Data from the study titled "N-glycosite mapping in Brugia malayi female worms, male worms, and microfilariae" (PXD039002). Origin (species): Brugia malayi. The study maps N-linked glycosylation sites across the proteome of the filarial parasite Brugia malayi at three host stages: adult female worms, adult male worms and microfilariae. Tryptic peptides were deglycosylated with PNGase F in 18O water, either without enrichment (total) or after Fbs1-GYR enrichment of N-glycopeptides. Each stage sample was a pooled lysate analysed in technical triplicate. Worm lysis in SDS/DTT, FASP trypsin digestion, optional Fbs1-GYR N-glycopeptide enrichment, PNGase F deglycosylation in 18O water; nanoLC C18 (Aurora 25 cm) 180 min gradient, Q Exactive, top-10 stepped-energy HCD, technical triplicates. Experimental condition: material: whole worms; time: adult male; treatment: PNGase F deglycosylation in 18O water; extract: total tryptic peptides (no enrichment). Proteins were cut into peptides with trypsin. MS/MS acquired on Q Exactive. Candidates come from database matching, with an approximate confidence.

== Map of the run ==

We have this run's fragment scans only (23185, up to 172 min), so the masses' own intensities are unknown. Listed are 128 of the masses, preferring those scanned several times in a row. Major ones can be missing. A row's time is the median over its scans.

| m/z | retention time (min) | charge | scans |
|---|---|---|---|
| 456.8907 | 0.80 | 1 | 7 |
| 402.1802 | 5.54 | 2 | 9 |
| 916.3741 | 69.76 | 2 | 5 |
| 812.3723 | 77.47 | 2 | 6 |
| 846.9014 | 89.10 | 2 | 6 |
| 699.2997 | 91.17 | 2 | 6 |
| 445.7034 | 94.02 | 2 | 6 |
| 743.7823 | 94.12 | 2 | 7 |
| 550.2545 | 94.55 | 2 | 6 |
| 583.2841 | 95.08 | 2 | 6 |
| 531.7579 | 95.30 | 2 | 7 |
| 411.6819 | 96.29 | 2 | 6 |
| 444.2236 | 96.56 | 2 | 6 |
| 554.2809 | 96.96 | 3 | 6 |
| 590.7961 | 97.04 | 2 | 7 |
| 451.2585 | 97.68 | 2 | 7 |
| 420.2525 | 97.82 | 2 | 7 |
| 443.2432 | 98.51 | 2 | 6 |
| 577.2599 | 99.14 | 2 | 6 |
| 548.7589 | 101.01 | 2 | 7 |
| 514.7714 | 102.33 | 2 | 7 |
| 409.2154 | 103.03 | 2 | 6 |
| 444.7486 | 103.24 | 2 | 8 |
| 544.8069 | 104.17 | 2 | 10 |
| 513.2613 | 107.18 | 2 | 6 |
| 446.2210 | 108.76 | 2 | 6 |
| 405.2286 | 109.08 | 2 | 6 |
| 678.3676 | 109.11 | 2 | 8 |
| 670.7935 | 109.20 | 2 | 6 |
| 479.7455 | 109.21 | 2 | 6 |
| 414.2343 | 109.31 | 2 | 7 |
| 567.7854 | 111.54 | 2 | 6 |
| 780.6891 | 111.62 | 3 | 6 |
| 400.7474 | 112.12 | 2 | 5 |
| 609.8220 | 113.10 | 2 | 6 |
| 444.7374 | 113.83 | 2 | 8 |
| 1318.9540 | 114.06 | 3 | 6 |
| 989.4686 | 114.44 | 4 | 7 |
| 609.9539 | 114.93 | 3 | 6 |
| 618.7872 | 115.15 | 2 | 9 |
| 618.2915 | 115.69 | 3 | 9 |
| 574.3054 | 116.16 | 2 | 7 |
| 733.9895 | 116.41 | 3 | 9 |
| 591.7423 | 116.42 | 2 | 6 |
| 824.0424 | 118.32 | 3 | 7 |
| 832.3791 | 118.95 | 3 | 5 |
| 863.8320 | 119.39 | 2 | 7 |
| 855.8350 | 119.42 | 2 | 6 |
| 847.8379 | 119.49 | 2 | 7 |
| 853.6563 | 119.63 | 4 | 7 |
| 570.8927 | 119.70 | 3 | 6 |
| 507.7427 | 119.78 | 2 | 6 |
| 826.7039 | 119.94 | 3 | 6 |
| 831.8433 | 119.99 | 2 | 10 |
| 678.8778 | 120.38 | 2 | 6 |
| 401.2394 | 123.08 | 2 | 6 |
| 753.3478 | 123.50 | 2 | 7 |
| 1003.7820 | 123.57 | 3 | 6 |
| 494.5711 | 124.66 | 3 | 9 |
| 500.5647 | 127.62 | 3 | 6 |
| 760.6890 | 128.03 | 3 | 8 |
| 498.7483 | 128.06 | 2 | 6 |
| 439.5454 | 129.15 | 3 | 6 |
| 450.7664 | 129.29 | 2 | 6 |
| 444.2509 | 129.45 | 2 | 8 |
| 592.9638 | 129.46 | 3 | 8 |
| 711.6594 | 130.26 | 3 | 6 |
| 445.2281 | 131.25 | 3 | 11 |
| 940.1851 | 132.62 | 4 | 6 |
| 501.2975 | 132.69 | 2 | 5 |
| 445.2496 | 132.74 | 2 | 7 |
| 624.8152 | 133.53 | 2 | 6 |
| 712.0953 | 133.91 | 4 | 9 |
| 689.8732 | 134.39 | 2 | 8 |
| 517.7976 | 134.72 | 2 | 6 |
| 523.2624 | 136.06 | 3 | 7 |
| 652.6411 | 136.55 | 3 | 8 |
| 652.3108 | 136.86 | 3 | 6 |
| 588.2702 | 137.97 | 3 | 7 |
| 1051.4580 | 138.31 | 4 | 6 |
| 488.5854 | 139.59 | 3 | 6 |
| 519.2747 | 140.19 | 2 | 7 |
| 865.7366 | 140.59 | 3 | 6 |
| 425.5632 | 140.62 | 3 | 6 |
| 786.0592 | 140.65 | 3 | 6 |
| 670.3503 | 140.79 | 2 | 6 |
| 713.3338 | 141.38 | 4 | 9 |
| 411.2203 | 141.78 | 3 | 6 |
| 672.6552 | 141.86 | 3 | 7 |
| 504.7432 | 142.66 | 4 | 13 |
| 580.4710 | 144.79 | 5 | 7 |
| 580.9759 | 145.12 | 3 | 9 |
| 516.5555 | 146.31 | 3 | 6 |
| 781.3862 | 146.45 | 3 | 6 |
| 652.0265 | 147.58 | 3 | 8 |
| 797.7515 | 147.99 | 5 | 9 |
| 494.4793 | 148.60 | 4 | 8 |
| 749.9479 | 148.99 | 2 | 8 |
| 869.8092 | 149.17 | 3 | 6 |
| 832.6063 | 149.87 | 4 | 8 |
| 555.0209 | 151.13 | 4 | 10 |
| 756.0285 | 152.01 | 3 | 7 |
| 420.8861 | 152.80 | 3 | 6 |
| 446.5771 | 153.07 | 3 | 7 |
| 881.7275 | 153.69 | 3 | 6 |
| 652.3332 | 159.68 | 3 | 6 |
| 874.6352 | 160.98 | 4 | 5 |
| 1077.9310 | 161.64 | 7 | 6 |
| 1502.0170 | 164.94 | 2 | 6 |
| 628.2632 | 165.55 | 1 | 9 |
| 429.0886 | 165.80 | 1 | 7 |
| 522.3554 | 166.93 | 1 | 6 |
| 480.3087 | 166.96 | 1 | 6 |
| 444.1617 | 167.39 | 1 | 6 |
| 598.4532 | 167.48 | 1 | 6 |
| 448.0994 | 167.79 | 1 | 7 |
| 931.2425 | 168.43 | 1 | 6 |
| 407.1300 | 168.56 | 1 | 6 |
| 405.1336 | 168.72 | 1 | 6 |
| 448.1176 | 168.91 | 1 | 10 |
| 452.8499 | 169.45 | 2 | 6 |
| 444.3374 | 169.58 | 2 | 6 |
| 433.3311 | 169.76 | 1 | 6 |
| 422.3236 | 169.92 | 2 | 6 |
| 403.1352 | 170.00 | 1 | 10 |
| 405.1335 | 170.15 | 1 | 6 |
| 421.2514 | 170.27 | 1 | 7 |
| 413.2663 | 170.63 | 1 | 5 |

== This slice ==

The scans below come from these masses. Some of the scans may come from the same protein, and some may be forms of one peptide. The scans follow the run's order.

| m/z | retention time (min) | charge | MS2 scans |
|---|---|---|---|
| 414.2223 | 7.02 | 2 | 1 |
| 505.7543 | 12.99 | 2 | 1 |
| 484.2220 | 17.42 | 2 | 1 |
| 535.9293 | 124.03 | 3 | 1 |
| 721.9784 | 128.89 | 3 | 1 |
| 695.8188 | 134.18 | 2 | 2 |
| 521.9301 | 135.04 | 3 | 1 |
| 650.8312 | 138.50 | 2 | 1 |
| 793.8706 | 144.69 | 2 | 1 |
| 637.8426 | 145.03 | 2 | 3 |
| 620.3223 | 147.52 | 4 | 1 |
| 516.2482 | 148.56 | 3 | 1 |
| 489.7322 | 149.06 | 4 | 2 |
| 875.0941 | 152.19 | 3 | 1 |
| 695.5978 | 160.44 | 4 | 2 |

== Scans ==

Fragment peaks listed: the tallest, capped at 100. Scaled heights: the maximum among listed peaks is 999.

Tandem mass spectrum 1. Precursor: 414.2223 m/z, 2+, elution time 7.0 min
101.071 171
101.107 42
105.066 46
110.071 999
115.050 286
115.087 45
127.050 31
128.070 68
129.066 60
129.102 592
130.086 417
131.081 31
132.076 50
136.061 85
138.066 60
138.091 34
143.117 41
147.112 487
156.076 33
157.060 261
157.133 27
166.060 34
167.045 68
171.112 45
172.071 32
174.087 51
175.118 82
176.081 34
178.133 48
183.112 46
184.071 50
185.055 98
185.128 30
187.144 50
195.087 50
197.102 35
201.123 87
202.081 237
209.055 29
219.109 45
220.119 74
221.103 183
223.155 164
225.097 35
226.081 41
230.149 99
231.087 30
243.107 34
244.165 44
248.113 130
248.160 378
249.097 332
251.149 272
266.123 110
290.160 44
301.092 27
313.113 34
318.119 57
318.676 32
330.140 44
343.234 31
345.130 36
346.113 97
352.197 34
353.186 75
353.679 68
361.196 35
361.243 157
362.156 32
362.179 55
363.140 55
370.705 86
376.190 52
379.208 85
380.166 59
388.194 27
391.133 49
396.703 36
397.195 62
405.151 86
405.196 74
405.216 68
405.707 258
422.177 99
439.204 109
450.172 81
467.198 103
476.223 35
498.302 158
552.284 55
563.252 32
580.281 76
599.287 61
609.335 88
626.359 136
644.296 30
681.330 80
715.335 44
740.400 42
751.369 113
Peak identities:
110.071,imm(H)
129.102,y1-H2O
147.112,y1
130.086,y1-NH3
248.160,y2
251.149,internal-HL
405.707,prec-NH3²⁺
202.081,b2
101.071,imm(Q)
223.155,internal-HL-CO
498.302,y4
361.243,y3
626.359,y5
266.123,internal-QH
439.204,a4
467.198,b4
230.149,y2-H2O
185.055,b2-NH3
609.335,y5-NH3
370.705,y6²⁺
379.208,internal-QHL
450.172,b4-NH3
681.330,b6
580.281,b5
405.216,prec-H2O²⁺
380.166,internal-NQH
552.284,a5
174.087,a2
184.071,b2-H2O
330.140,b3
740.400,y6
101.107,imm(K)
225.097,b4-H2O²⁺
352.197,internal-HLT
313.113,b3-NH3
243.107,internal-NQ
563.252,b5-NH3
343.234,y3-H2O
Putative IDs:
  SNQHLTK (confidence 99%)
From: BMA-PQN-22 (Bma-pqn-22, A0A4E9ETY6)

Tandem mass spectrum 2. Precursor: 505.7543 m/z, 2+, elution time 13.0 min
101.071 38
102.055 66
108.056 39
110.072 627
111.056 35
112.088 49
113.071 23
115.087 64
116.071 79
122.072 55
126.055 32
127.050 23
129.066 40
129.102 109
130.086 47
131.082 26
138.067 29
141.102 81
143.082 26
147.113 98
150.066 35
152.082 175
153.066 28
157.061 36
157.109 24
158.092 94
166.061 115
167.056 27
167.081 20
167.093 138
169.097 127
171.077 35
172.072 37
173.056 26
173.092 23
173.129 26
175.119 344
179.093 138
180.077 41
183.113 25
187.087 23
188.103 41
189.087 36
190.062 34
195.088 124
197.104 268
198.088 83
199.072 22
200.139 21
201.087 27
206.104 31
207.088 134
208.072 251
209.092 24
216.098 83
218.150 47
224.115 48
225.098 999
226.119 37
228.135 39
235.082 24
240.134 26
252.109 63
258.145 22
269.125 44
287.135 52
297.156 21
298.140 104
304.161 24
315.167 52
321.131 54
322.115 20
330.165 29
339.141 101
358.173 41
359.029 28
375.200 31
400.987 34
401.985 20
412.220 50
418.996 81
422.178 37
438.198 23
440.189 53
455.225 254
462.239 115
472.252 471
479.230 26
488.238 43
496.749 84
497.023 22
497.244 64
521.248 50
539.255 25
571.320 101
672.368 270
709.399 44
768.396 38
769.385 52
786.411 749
Peak identities:
225.098,b2
786.411,y7
110.072,imm(H)
472.252,y4
175.119,y1
672.368,y6
197.104,a2
455.225,y4-NH3
207.088,b2-H2O
169.097,internal-PA
462.239,y8²⁺
298.140,internal-PAE
339.141,b3
571.320,y5
158.092,y1-NH3
496.749,prec-H2O²⁺
198.088,internal-NT-H2O
216.098,internal-NT
141.102,internal-PA-CO
102.055,imm(E)
497.244,prec-NH3²⁺
252.109,internal-HN
321.131,b3-H2O
440.189,b4
769.385,y7-NH3
315.167,internal-NTV
287.135,y2-NH3
521.248,b5-H2O
412.220,internal-NTVP
112.088,imm(R-NH3)
224.115,internal-HN-CO
358.173,y3-NH3
188.103,internal-NT-CO
768.396,y7-H2O
422.178,b4-H2O
375.200,y3
201.087,internal-AE
539.255,b5
304.161,y2
157.109,y1-H2O
173.092,internal-AE-CO
297.156,internal-NTV-H2O
322.115,b3-NH3
Putative IDs:
  SHNTVPAER (confidence 99%)
From: BMA-PQN-22 (Bma-pqn-22, A0A4E9ETY6)

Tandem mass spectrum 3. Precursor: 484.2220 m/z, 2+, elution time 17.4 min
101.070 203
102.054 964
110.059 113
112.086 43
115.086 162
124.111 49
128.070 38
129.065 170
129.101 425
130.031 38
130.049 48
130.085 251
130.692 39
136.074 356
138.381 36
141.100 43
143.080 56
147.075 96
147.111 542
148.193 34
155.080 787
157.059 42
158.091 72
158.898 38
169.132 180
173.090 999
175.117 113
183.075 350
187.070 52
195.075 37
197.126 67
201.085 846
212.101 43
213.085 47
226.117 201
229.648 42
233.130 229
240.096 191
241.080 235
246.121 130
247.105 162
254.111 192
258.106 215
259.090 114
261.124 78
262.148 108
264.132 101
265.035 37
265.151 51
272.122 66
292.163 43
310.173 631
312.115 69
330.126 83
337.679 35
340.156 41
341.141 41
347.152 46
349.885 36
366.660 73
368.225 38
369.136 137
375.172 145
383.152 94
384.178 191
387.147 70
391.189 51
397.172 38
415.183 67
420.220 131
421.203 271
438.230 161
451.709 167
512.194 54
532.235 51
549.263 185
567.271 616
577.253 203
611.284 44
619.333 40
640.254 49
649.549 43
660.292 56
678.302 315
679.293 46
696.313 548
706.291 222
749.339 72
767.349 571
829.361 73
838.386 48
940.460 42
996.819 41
Peak identities:
173.090,a2
102.054,a1
201.085,b2
310.173,y2
567.271,y4
767.349,y6
696.313,y5
147.111,y1
129.101,y1-H2O
136.074,imm(Y)
183.075,b2-H2O
678.302,y5-H2O
421.203,y3-NH3
130.085,y1-NH3
241.080,internal-EE-H2O
258.106,internal-EQ
101.070,imm(Q)
254.111,b3-H2O
384.178,y6²⁺
240.096,internal-EQ-H2O
549.263,y4-H2O
115.086,internal-AA-CO
438.230,y3
375.172,y6-H2O²⁺
369.136,internal-EEQ-H2O
420.220,y3-H2O
259.090,internal-EE
383.152,b4-H2O
330.126,internal-AEE
749.339,y6-H2O
387.147,internal-EEQ
312.115,internal-AEE-H2O
272.122,b3
143.080,internal-AA
512.194,b5-H2O
640.254,b6-H2O
838.386,y7
679.293,y5-NH3
292.163,y2-H2O
Putative IDs:
  EAAEEQYK (confidence 99%)
From: BMA-PQN-22 (Bma-pqn-22, A0A4E9ETY6)

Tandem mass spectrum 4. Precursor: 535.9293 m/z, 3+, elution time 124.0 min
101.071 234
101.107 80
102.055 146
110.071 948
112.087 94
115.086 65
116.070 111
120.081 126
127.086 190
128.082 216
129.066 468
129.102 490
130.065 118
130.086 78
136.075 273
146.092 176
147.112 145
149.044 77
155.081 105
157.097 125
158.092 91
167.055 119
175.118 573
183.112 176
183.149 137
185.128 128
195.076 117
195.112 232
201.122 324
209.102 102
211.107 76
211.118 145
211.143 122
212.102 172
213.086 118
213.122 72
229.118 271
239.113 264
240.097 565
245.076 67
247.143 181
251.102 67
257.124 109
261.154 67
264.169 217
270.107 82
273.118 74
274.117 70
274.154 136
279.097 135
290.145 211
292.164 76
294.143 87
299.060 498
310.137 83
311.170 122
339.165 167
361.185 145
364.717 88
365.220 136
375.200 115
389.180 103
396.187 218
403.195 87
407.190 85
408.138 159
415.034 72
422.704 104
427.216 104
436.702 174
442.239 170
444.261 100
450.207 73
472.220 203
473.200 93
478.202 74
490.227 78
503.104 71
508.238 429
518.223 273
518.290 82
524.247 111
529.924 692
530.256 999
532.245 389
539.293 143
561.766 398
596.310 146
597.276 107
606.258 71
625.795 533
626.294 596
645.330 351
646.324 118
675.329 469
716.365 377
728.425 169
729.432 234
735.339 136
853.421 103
Peak identities:
530.256,prec-NH3³⁺
110.071,imm(H)
529.924,prec-H2O³⁺
626.294,y13²⁺+i
175.118,y1
240.097,b2-NH3
625.795,y13²⁺
129.102,internal-VG-CO
675.329,y14²⁺
129.066,internal-GA
561.766,y11²⁺
532.245,y5
716.365,y7
645.330,y6
239.113,b2-H2O
101.071,a1
396.187,b4-NH3
290.145,y2
472.220,b10-H2O²⁺
127.086,internal-GP-CO
436.702,b9-H2O²⁺
339.165,b3-NH3
735.339,b8-H2O
185.128,internal-AL
157.097,internal-VG
213.086,internal-PD
524.247,b6-NH3
257.124,b2
155.081,internal-GP
427.216,y8²⁺
853.421,y8
209.102,internal-HA
112.087,imm(R-NH3)
158.092,y1-NH3
270.107,internal-GPD
273.118,y2-NH3
Putative IDs:
  QQVGAGPDHALGANDR (confidence 99%)
From: BMA-PQN-22 (Bma-pqn-22, A0A4E9ETY6)

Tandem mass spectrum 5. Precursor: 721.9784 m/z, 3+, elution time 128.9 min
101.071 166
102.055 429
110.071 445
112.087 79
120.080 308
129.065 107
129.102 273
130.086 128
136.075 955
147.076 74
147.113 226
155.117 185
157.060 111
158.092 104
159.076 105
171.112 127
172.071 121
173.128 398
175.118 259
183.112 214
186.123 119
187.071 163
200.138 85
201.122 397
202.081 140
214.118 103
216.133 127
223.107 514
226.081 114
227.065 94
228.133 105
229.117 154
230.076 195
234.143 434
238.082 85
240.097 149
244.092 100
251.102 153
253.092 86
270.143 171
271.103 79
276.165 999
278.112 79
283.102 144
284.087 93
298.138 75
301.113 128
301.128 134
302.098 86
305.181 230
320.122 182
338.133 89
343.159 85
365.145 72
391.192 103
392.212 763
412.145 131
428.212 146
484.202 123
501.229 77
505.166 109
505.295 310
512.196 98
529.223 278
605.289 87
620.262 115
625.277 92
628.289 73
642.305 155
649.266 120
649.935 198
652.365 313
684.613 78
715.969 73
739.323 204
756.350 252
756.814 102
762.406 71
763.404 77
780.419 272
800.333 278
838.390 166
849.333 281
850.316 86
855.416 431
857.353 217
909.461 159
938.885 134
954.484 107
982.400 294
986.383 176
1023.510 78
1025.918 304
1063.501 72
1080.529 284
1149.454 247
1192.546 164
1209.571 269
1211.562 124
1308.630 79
Peak identities:
276.165,y2
136.075,imm(Y)
110.071,imm(H)
173.128,a2
201.122,b2
1025.918,y17²⁺
982.400,y16²⁺
849.333,y7
800.333,y13²⁺
175.118,y1
1149.454,y9
857.353,y14²⁺
183.112,b2-H2O
739.323,b7
320.122,internal-SSY-H2O
986.383,y8
270.143,b3-H2O
938.885,y15²⁺
620.262,y5
158.092,y1-NH3
391.192,y3
756.814,y12²⁺
338.133,internal-SSY
112.087,imm(R-NH3)
715.969,prec-H2O³⁺
365.145,internal-SYN
Putative IDs:
  LSSYNSSYIYHNDNDDTR (confidence 99%)
From: BMA-PQN-22 (Bma-pqn-22, A0A4E9ETY6)
Probably mixed in: LGEDNINVVEGNEQFISASK, charge 3, m/z 721.69; its peaks: y1 147.113, b2 171.112, y2 234.143, y3 305.181, y4 392.212, y5 505.295, b5 529.223, b6 642.305, y6 652.365, b7 756.350, y7 780.419, b8 855.416, y8 909.461, b9 954.484, y9 1023.510, y10 1080.529, y11 1209.571, y12 1308.630

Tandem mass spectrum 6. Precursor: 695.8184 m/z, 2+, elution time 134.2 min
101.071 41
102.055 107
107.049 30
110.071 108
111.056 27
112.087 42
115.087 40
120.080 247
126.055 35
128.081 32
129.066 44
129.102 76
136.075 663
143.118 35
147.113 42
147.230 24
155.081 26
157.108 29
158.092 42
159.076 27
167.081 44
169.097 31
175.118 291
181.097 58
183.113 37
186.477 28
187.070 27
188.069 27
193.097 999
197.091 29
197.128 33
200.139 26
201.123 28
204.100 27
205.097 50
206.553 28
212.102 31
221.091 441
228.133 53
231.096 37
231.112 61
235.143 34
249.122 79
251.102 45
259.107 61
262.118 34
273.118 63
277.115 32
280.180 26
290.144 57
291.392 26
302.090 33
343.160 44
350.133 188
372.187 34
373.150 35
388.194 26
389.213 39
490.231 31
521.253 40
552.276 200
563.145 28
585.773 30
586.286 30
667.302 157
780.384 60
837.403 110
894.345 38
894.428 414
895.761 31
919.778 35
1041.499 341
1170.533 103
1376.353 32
Peak identities:
193.097,a2
136.075,imm(Y)
221.091,b2
894.428,y8
1041.499,y9
175.118,y1
120.080,imm(F)
552.276,y4
350.133,b3
667.302,y5
837.403,y7
102.055,imm(E)
1170.533,y10
249.122,internal-EF-CO
273.118,y2-NH3
259.107,internal-EF-H2O
780.384,y6
290.144,y2
228.133,internal-GGL
205.097,internal-FG
343.160,internal-GGLD
158.092,y1-NH3
112.087,imm(R-NH3)
521.253,y9²⁺
389.213,y3
372.187,y3-NH3
262.118,internal-FGG
277.115,internal-EF
585.773,y10²⁺
157.108,y1-H2O
Putative IDs:
  GYEFGGLDYVDR (confidence 99%)
From: BMA-PQN-22 (Bma-pqn-22, A0A4E9ETY6)

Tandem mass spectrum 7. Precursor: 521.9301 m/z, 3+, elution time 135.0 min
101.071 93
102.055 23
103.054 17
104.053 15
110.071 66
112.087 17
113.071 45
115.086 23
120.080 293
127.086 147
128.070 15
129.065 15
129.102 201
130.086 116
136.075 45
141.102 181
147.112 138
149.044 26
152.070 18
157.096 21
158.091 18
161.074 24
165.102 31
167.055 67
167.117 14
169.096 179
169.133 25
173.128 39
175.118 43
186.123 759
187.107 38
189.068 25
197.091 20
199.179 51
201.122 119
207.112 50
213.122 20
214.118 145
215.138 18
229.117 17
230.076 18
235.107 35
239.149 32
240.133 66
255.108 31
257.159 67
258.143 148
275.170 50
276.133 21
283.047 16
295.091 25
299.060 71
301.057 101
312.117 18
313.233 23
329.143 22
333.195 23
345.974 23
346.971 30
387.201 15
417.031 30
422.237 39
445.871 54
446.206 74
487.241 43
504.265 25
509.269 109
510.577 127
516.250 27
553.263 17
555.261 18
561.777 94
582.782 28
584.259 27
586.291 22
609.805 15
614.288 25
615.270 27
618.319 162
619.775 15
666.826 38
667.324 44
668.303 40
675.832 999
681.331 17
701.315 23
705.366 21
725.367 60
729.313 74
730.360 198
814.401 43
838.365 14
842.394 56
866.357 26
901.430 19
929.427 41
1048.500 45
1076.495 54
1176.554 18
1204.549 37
Peak identities:
675.832,y11²⁺
186.123,a2
120.080,imm(F)
129.102,y1-H2O
618.319,y10²⁺
258.143,y2-NH3
214.118,b2
147.112,y1
201.122,internal-IS
130.086,y1-NH3
509.269,y4
561.777,y9²⁺
101.071,imm(Q)
257.159,y2-H2O
725.367,y12²⁺
207.112,internal-SF-CO
275.170,y2
667.324,y11-NH3²⁺
422.237,y3
173.128,internal-IS-CO
666.826,y11-H2O²⁺
235.107,internal-SF
516.250,prec-NH3³⁺
504.265,y8²⁺
329.143,b3
276.133,internal-FQ
197.091,b2-NH3
230.076,internal-DN
312.117,b3-NH3
112.087,imm(R-NH3)
229.117,internal-DI
553.263,y9-NH3²⁺
609.805,y10-NH3²⁺
Putative IDs:
  NVDIDRDNISFQK (confidence 99%)
From: BMA-PQN-22 (Bma-pqn-22, A0A4E9ETY6)

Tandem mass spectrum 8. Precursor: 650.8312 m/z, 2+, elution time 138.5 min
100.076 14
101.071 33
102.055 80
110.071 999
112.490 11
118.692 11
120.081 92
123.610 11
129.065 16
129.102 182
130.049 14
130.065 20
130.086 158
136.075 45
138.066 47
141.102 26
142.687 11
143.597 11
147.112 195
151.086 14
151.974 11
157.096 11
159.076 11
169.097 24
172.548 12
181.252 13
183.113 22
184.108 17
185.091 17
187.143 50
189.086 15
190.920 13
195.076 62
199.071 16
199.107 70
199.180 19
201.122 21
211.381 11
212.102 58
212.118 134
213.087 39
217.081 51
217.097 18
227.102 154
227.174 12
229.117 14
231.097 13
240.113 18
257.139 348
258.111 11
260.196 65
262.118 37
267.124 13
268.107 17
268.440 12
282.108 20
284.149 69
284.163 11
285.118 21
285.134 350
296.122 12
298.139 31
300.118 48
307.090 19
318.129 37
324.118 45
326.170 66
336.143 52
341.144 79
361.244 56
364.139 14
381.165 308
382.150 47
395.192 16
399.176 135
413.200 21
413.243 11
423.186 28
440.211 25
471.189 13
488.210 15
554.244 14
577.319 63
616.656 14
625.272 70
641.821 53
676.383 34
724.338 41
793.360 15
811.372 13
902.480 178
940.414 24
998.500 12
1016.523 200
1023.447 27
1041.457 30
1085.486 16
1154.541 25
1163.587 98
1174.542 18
Peak identities:
110.071,imm(H)
285.134,b2
257.139,a2
381.165,b3-H2O
1016.523,y9
147.112,y1
129.102,y1-H2O
902.480,y8
130.086,y1-NH3
227.102,internal-PE
399.176,b3
1163.587,y10
120.081,imm(F)
102.055,imm(E)
341.144,internal-NPE
625.272,b5
199.107,internal-PE-CO
326.170,internal-PEV
260.196,y2
577.319,y5
212.102,internal-NP
361.244,y3
641.821,prec-H2O²⁺
217.081,internal-SE
300.118,internal-SET-H2O
382.150,b3-NH3
724.338,b6
213.087,internal-ET-H2O
262.118,internal-FN
318.129,internal-SET
676.383,y6
1041.457,b9
1023.447,b9-H2O
440.211,internal-NPEV
1154.541,b10
940.414,b8
201.122,internal-EV-CO
413.200,internal-PEVS
184.108,internal-NP-CO
199.071,internal-SE-H2O
189.086,internal-SE-CO
488.210,internal-FNPE
793.360,b7-H2O
229.117,internal-EV
231.097,internal-ET
267.124,b2-H2O
811.372,b7
Putative IDs:
  HFNPEVSETLK (confidence 99%)
From: BMA-PQN-22 (Bma-pqn-22, A0A4E9ETY6)

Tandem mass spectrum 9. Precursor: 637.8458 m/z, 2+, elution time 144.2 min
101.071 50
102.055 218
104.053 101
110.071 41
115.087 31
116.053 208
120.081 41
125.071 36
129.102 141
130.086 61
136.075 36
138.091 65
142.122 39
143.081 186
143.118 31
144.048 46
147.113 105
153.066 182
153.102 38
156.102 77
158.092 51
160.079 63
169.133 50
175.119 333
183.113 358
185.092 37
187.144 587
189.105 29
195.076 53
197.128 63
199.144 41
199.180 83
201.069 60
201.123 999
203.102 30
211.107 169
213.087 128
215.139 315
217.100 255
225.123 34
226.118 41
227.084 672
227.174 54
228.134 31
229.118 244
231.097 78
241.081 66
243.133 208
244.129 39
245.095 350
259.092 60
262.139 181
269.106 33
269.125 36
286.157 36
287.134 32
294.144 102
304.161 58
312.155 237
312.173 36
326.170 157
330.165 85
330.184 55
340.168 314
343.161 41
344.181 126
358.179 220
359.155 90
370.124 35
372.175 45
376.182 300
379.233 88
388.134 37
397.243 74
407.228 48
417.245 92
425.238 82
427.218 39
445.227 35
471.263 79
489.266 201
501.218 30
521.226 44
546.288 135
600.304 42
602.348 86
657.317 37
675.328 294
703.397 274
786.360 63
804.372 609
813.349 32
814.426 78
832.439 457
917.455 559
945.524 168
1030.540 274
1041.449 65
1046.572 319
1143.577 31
Peak identities:
201.123,a2
832.439,y7
1046.572,y9
376.182,y3
703.397,y6
229.118,b2
312.155,b3-H2O
102.055,a1
489.266,y4
262.139,y2
211.107,b2-H2O
945.524,y8
326.170,internal-TIE-H2O
129.102,y1-H2O
344.181,internal-TIE
147.113,y1
359.155,y3-NH3
602.348,y5
330.165,b3
425.238,b4-H2O
814.426,y7-H2O
130.086,y1-NH3
343.161,internal-LND
244.129,y2-H2O
445.227,internal-TIET
Putative IDs:
  EVTIETLLNDK (confidence 99%)
From: BMA-PQN-22 (Bma-pqn-22, A0A4E9ETY6)

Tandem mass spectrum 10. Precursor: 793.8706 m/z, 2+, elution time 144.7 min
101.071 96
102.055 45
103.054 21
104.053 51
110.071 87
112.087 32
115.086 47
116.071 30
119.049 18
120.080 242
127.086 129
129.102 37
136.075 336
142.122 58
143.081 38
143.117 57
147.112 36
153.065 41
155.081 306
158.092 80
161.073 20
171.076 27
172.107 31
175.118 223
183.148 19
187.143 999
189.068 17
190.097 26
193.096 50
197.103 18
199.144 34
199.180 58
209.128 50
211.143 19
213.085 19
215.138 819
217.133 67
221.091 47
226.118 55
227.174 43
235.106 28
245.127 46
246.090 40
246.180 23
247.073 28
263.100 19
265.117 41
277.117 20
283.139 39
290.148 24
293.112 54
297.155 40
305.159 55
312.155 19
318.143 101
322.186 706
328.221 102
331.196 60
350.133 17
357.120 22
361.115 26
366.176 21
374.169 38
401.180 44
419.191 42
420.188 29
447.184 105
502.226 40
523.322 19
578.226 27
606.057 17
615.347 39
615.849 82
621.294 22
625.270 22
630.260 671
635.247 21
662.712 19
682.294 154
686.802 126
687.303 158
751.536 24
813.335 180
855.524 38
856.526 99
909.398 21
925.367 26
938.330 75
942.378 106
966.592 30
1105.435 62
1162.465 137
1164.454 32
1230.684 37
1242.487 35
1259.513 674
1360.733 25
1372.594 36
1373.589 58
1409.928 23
Peak identities:
187.143,a2
215.138,b2
322.186,y2
1259.513,y11
630.260,y11²⁺
136.075,imm(Y)
155.081,internal-PG
120.080,imm(F)
175.118,y1
813.335,y7
687.303,y12²⁺+i
682.294,y6
1162.465,y10
127.086,internal-PG-CO
686.802,y12²⁺
942.378,y8
447.184,internal-PGYE
328.221,b3
318.143,internal-PGY
158.092,y1-NH3
1105.435,y9
199.180,internal-II-CO
1373.589,y12+i
305.159,y2-NH3
293.112,internal-YE
104.053,imm(M)
193.096,internal-GY-CO
221.091,internal-GY
102.055,imm(E)
227.174,internal-II
265.117,internal-YE-CO
246.090,internal-MGG
1372.594,y12
1242.487,y11-NH3
112.087,imm(R-NH3)
420.188,y3-NH3
235.106,internal-DF-CO
247.073,internal-MD
578.226,internal-PGYEM
361.115,internal-GGMD
625.270,y5
635.247,internal-PGYEMG
161.073,internal-MG-CO
211.143,internal-IP
183.148,internal-IP-CO
263.100,internal-DF
350.133,internal-GYE
189.068,internal-MG
Putative IDs:
  TIIPGYEMGGMDFR (confidence 99%)
From: BMA-PQN-22 (Bma-pqn-22, A0A4E9ETY6)

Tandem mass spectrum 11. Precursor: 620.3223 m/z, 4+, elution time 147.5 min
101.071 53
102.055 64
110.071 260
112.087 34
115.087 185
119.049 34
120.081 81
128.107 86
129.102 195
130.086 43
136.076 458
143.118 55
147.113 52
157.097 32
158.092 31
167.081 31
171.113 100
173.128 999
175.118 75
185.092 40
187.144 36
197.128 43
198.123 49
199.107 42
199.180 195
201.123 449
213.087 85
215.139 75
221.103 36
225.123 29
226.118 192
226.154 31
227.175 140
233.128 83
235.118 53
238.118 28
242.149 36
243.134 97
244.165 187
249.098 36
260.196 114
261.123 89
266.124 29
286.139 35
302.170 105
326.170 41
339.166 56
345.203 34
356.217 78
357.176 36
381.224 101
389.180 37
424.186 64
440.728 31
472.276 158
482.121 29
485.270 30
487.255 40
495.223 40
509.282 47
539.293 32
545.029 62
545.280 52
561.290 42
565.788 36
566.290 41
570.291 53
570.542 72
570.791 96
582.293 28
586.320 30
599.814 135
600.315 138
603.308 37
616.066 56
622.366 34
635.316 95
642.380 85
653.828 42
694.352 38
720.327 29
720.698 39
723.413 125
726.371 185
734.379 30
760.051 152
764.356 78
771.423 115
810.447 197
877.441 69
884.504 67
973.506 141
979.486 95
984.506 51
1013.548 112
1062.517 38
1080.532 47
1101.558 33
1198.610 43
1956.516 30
Peak identities:
173.128,a2
136.076,imm(Y)
201.123,b2
110.071,imm(H)
810.447,y7
129.102,y1-H2O
226.118,internal-PQ
244.165,y2
726.371,y19³⁺
760.051,y20³⁺
973.506,y8
600.315,y10²⁺+i
599.814,y10²⁺
723.413,y6
302.170,b3
381.224,y3
171.113,internal-TP-CO
570.791,y20⁴⁺+2i
261.123,internal-PY
233.128,internal-PY-CO
215.139,internal-IT
570.542,y20⁴⁺+i
424.186,internal-PYY
545.029,y19⁴⁺
616.066,prec-NH3⁴⁺
101.071,imm(Q)
235.118,internal-HP
570.291,y20⁴⁺
545.280,y19⁴⁺+i
147.113,y1
198.123,internal-PQ-CO
509.282,y4
1080.532,y19-NH3²⁺
197.128,internal-IT-H2O
1198.610,y10
130.086,y1-NH3
199.107,internal-TP
487.255,y8²⁺
185.092,internal-PS
495.223,internal-PYYA
389.180,internal-PQY
187.144,internal-IT-CO
242.149,internal-LQ
357.176,internal-TPSA
286.139,internal-TPS
622.366,y5
1101.558,y9
157.097,internal-PS-CO
167.081,internal-PS-H2O
226.154,y2-H2O
485.270,internal-PSATK
266.124,internal-QH
Putative IDs:
  SITPSATKPYYAPQYSTLQHPK (confidence 99%)
From: BMA-PQN-22 (Bma-pqn-22, A0A4E9ETY6)

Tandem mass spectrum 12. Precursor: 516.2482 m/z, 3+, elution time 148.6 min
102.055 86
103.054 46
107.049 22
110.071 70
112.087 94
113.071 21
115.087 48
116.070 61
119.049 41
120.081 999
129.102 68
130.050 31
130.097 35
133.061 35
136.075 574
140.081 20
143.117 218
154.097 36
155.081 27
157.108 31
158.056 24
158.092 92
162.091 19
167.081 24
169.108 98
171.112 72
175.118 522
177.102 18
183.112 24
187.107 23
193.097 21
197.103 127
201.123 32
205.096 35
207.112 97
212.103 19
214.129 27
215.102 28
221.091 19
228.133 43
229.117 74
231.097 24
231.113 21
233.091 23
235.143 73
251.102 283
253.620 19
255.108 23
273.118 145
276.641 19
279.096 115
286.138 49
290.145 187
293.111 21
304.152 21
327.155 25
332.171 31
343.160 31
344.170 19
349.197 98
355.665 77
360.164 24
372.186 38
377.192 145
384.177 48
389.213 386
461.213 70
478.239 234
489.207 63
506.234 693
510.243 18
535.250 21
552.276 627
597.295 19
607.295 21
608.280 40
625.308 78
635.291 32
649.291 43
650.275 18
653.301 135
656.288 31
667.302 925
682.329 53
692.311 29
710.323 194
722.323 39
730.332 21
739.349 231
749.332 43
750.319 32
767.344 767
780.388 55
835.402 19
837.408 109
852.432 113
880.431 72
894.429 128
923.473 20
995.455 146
Against scan 6, the neutral mass is about 156.10 Da heavier. Recurring here: that scan's y1, y2, y3, y4, y5, y6, y7 and y8. Shifted by that mass: scan 6's b2 to 377.192 (b3 here), b3 to 506.234 (b4 here).
Peak identities:
120.081,imm(F)
667.302,y5
767.344,b7
506.234,b4
552.276,y4
136.075,imm(Y)
175.118,y1
389.213,y3
251.102,internal-DY-CO
478.239,a4
739.349,a7
143.117,internal-GL-CO
710.323,b6
290.145,y2
995.455,b9
273.118,y2-NH3
377.192,b3
653.301,b5
894.429,y8
197.103,b2-NH3
279.096,internal-DY
852.432,a8
837.408,y7
349.197,a3
112.087,imm(R-NH3)
158.092,y1-NH3
102.055,imm(E)
625.308,a5
355.665,b6²⁺
229.117,internal-LD
171.112,internal-GL
880.431,b8
489.207,b4-NH3
780.388,y6
682.329,a6
286.138,internal-GLD
384.177,b7²⁺
749.332,b7-H2O
649.291,y5-H2O
228.133,internal-GGL
372.186,y3-NH3
205.096,internal-FG
750.319,b7-NH3
201.123,internal-LD-CO
635.291,b5-H2O
343.160,internal-GGLD
157.108,y1-H2O
692.311,b6-H2O
215.102,internal-VD
214.129,b2
327.155,b5²⁺
360.164,b3-NH3
187.107,internal-VD-CO
535.250,y4-NH3
293.111,internal-YE
193.097,internal-GY-CO
221.091,internal-GY
276.641,y4²⁺
253.620,b4²⁺
510.243,prec-H2O³⁺
650.275,y5-NH3
177.102,internal-FG-CO
Putative IDs:
  RGYEFGGLDYVDR (confidence 99%)
From: BMA-PQN-22 (Bma-pqn-22, A0A4E9ETY6)

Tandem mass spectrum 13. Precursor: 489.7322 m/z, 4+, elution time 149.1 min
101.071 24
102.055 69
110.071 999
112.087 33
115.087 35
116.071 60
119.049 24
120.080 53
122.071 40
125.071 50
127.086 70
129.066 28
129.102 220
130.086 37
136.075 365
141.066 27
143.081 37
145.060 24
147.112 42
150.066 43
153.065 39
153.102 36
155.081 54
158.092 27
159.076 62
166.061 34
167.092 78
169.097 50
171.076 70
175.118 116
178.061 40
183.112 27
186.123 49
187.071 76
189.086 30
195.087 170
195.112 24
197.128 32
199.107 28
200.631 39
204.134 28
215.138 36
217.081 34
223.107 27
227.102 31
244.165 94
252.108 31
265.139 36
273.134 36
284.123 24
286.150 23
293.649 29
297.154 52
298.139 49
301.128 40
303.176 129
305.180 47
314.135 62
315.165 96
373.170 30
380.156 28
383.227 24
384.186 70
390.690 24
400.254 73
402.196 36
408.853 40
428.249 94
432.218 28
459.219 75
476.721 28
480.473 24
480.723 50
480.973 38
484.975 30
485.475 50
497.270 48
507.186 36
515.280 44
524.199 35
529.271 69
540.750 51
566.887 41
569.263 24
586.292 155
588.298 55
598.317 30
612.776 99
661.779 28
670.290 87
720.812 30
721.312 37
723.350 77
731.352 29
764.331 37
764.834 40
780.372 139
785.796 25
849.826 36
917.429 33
Peak identities:
110.071,imm(H)
136.075,imm(Y)
195.087,internal-HG
586.292,y5
780.372,y7
303.176,y2
175.118,y1
612.776,y11²⁺
315.165,b3
428.249,b4
670.290,y12²⁺
167.092,internal-HG-CO
723.350,y6
187.071,internal-GE
459.219,y8²⁺
400.254,a4
171.076,internal-ST-H2O
127.086,internal-GP-CO
529.271,y4
102.055,imm(E)
159.076,internal-GE-CO
155.081,internal-GP
297.154,b3-H2O
540.750,y9²⁺
169.097,b2-NH3
186.123,b2
298.139,b3-NH3
497.270,b5-H2O
515.280,b5
301.128,internal-YH
408.853,y11³⁺
764.834,y14²⁺+i
721.312,y13²⁺+i
764.331,y14²⁺
273.134,internal-YH-CO
265.139,y4²⁺
217.081,internal-TN[+0.9840]
917.429,y8
112.087,imm(R-NH3)
227.102,internal-PE
252.108,internal-GHG
484.975,prec-H2O⁴⁺
720.812,y13²⁺
189.086,internal-ST
598.317,b6-H2O
731.352,b7
293.649,y5²⁺
432.218,y3
661.779,y12-NH3²⁺
199.107,internal-PE-CO
158.092,y1-NH3
101.071,imm(Q)
390.690,y7²⁺
569.263,y5-NH3
284.123,internal-GPE
145.060,internal-GS
286.150,y2-NH3
Putative IDs:
  KGEISTN[+0.9840]GSYHGHGPEQR selected as M+1 (confidence 90%)
From: BMA-PQN-22 (Bma-pqn-22, A0A4E9ETY6)

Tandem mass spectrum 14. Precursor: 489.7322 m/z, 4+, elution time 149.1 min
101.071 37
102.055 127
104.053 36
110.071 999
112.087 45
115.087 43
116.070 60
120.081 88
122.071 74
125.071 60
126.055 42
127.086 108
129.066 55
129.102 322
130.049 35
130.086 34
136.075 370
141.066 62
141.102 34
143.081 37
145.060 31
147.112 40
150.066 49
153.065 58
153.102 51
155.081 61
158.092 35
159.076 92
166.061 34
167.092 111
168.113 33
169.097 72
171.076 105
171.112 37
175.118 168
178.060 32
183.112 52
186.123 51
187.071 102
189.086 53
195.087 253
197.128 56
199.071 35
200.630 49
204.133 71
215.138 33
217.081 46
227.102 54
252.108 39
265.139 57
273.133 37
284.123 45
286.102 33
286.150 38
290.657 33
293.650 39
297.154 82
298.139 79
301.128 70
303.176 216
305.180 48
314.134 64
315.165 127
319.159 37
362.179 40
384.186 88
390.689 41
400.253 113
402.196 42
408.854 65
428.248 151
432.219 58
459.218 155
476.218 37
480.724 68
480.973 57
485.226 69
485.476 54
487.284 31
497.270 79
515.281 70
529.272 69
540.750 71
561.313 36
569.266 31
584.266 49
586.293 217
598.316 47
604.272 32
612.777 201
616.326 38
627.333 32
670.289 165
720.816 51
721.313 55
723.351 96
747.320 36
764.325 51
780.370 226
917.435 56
Peak identities:
110.071,imm(H)
136.075,imm(Y)
195.087,internal-HG
780.370,y7
586.293,y5
303.176,y2
612.777,y11²⁺
175.118,y1
670.289,y12²⁺
459.218,y8²⁺
428.248,b4
102.055,imm(E)
315.165,b3
400.253,a4
167.092,internal-HG-CO
127.086,internal-GP-CO
171.076,internal-ST-H2O
187.071,internal-GE
723.351,y6
159.076,internal-GE-CO
297.154,b3-H2O
497.270,b5-H2O
298.139,b3-NH3
169.097,b2-NH3
540.750,y9²⁺
515.281,b5
301.128,internal-YH
485.226,prec-NH3⁴⁺
529.272,y4
408.854,y11³⁺
155.081,internal-GP
432.219,y3
265.139,y4²⁺
917.435,y8
721.313,y13²⁺+i
485.476,prec-NH3⁴⁺+i
227.102,internal-PE
189.086,internal-ST
720.816,y13²⁺
764.325,y14²⁺
186.123,b2
584.266,y10²⁺
598.316,b6-H2O
217.081,internal-TN[+0.9840]
112.087,imm(R-NH3)
284.123,internal-GPE
390.689,y7²⁺
362.179,y6²⁺
252.108,internal-GHG
293.650,y5²⁺
286.150,y2-NH3
616.326,b6
476.218,b14³⁺
101.071,imm(Q)
273.133,internal-YH-CO
199.071,internal-TN[+0.9840]-H2O
158.092,y1-NH3
168.113,b2-H2O
487.284,a5
145.060,internal-GS
569.266,y5-NH3
Putative IDs:
  KGEISTN[+0.9840]GSYHGHGPEQR selected as M+1 (confidence 90%)
From: BMA-PQN-22 (Bma-pqn-22, A0A4E9ETY6)

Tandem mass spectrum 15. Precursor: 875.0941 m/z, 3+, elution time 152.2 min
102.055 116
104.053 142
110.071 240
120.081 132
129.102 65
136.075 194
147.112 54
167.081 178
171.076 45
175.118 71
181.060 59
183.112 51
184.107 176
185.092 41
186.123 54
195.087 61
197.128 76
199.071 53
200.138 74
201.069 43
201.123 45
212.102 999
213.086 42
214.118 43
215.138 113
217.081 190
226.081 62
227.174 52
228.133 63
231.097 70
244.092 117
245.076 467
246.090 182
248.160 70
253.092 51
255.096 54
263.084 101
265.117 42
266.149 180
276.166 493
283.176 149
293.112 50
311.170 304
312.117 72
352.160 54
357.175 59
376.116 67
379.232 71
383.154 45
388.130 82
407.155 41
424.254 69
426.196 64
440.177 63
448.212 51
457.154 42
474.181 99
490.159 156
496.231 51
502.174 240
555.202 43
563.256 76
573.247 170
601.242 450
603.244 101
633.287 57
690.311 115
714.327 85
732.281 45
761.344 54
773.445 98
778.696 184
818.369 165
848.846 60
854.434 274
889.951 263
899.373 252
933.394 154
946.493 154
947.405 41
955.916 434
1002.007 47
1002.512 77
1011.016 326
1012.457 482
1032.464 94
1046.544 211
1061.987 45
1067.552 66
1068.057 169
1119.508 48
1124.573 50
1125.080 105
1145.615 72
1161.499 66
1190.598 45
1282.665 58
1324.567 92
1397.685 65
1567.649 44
Peak identities:
276.166,y2
245.076,b2
1011.016,y19²⁺
311.170,internal-PNV
854.434,y16²⁺
889.951,y17²⁺
899.373,b8-NH3
110.071,imm(H)
1046.544,y10
217.081,a2
490.159,b4
946.493,y18²⁺
104.053,imm(M)
102.055,imm(E)
1125.080,y21²⁺+i
603.244,b5
773.445,y7
1324.567,b12-NH3
1002.512,y19-H2O²⁺+i
563.256,internal-PNVDH
1145.615,y11
175.118,y1
376.116,b3
1067.552,y20²⁺
1397.685,y13
426.196,internal-PNVD
357.175,internal-NIE
1282.665,y12
352.160,internal-VDH
448.212,y4
1124.573,y21²⁺
1002.007,y19-H2O²⁺
732.281,b6
Putative IDs:
  DEMNIEIAPNVDHVSADVLIGDTR (confidence 99%)
From: BMA-PQN-22 (Bma-pqn-22, A0A4E9ETY6)

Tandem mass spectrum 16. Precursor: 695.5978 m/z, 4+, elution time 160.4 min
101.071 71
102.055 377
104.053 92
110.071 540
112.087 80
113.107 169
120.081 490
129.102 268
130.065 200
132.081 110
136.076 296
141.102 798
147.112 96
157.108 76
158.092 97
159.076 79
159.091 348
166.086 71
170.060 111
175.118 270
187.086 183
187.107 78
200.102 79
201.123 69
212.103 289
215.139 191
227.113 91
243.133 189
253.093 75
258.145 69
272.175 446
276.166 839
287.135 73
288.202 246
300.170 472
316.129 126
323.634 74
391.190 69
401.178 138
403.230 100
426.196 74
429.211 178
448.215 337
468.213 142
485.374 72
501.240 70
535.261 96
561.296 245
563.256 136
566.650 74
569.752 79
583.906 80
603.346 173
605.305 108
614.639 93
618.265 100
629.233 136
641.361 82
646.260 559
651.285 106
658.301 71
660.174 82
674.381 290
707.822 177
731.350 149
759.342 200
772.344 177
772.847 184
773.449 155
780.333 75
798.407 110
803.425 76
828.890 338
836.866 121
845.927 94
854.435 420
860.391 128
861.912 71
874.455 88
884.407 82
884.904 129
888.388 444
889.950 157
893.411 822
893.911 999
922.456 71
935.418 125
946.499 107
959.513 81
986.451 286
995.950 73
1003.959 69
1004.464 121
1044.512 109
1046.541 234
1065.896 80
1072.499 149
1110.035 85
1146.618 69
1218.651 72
Against scan 15, the neutral mass is about 156.10 Da heavier. Shared peaks include that scan's y1, y2, y4, y7, y10, y16²⁺, y17²⁺ and y18²⁺. Shifted by that mass: scan 15's b2 to 401.178 (b3 here), b4 to 646.260 (b5 here), b5 to 759.342 (b6 here), b6 to 888.388 (b7 here).
Peak identities:
276.166,y2
646.260,b5
110.071,imm(H)
888.388,b7
854.435,y16²⁺
102.055,imm(E)
448.215,y4
674.381,y6
175.118,y1
561.296,y5
1046.541,y10
759.342,b6
889.950,y17²⁺
773.449,y7
1072.499,b9
731.350,a6
401.178,b3
629.233,b5-NH3
563.256,internal-PNVDH
860.391,a7
1004.464,b18²⁺+i
1044.512,a9
946.499,y18²⁺
618.265,a5
158.092,y1-NH3
845.927,y16-NH3²⁺
104.053,imm(M)
1110.035,b20²⁺
959.513,y9
112.087,imm(R-NH3)
157.108,y1-H2O
323.634,b5²⁺
426.196,internal-PNVD
501.240,b8²⁺
1003.959,b18²⁺
258.145,internal-VSA
391.190,y3
Putative IDs:
  RDEMNIEIAPNVDHVSADVLIGDTR (confidence 99%)
From: BMA-PQN-22 (Bma-pqn-22, A0A4E9ETY6)

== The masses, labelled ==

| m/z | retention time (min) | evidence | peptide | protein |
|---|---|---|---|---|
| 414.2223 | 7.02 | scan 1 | SNQHLTK | Bma-pqn-22 |
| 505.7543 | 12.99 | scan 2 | SHNTVPAER | Bma-pqn-22 |
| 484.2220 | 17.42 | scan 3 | EAAEEQYK | Bma-pqn-22 |
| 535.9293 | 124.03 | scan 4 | QQVGAGPDHALGANDR | Bma-pqn-22 |
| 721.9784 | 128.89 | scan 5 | LSSYNSSYIYHNDNDDTR | Bma-pqn-22 |
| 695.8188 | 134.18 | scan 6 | GYEFGGLDYVDR | Bma-pqn-22 |
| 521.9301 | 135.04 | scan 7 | NVDIDRDNISFQK | Bma-pqn-22 |
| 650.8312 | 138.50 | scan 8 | HFNPEVSETLK | Bma-pqn-22 |
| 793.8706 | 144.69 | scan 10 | TIIPGYEMGGMDFR | Bma-pqn-22 |
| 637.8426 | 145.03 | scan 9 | EVTIETLLNDK | Bma-pqn-22 |
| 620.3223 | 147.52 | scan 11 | SITPSATKPYYAPQYSTLQHPK | Bma-pqn-22 |
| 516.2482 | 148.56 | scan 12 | RGYEFGGLDYVDR | Bma-pqn-22 |
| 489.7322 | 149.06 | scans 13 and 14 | KGEISTN[+0.9840]GSYHGHGPEQR selected as M+1 | Bma-pqn-22 |
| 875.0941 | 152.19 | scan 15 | DEMNIEIAPNVDHVSADVLIGDTR | Bma-pqn-22 |
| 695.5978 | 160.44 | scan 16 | RDEMNIEIAPNVDHVSADVLIGDTR | Bma-pqn-22 |

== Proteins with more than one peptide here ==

- Scans 1, 2, 3, 4, 5, 6, 7, 8, 9, 10, 11, 12, 13, 14, 15 and 16: 15 peptides of BMA-PQN-22 (Bma-pqn-22, A0A4E9ETY6). These scans cover residues 17-51, 98-119, 129-141, 144-161, 169-200, 213-244, 343-355, 372-380 and 391-401 of its 778 residues.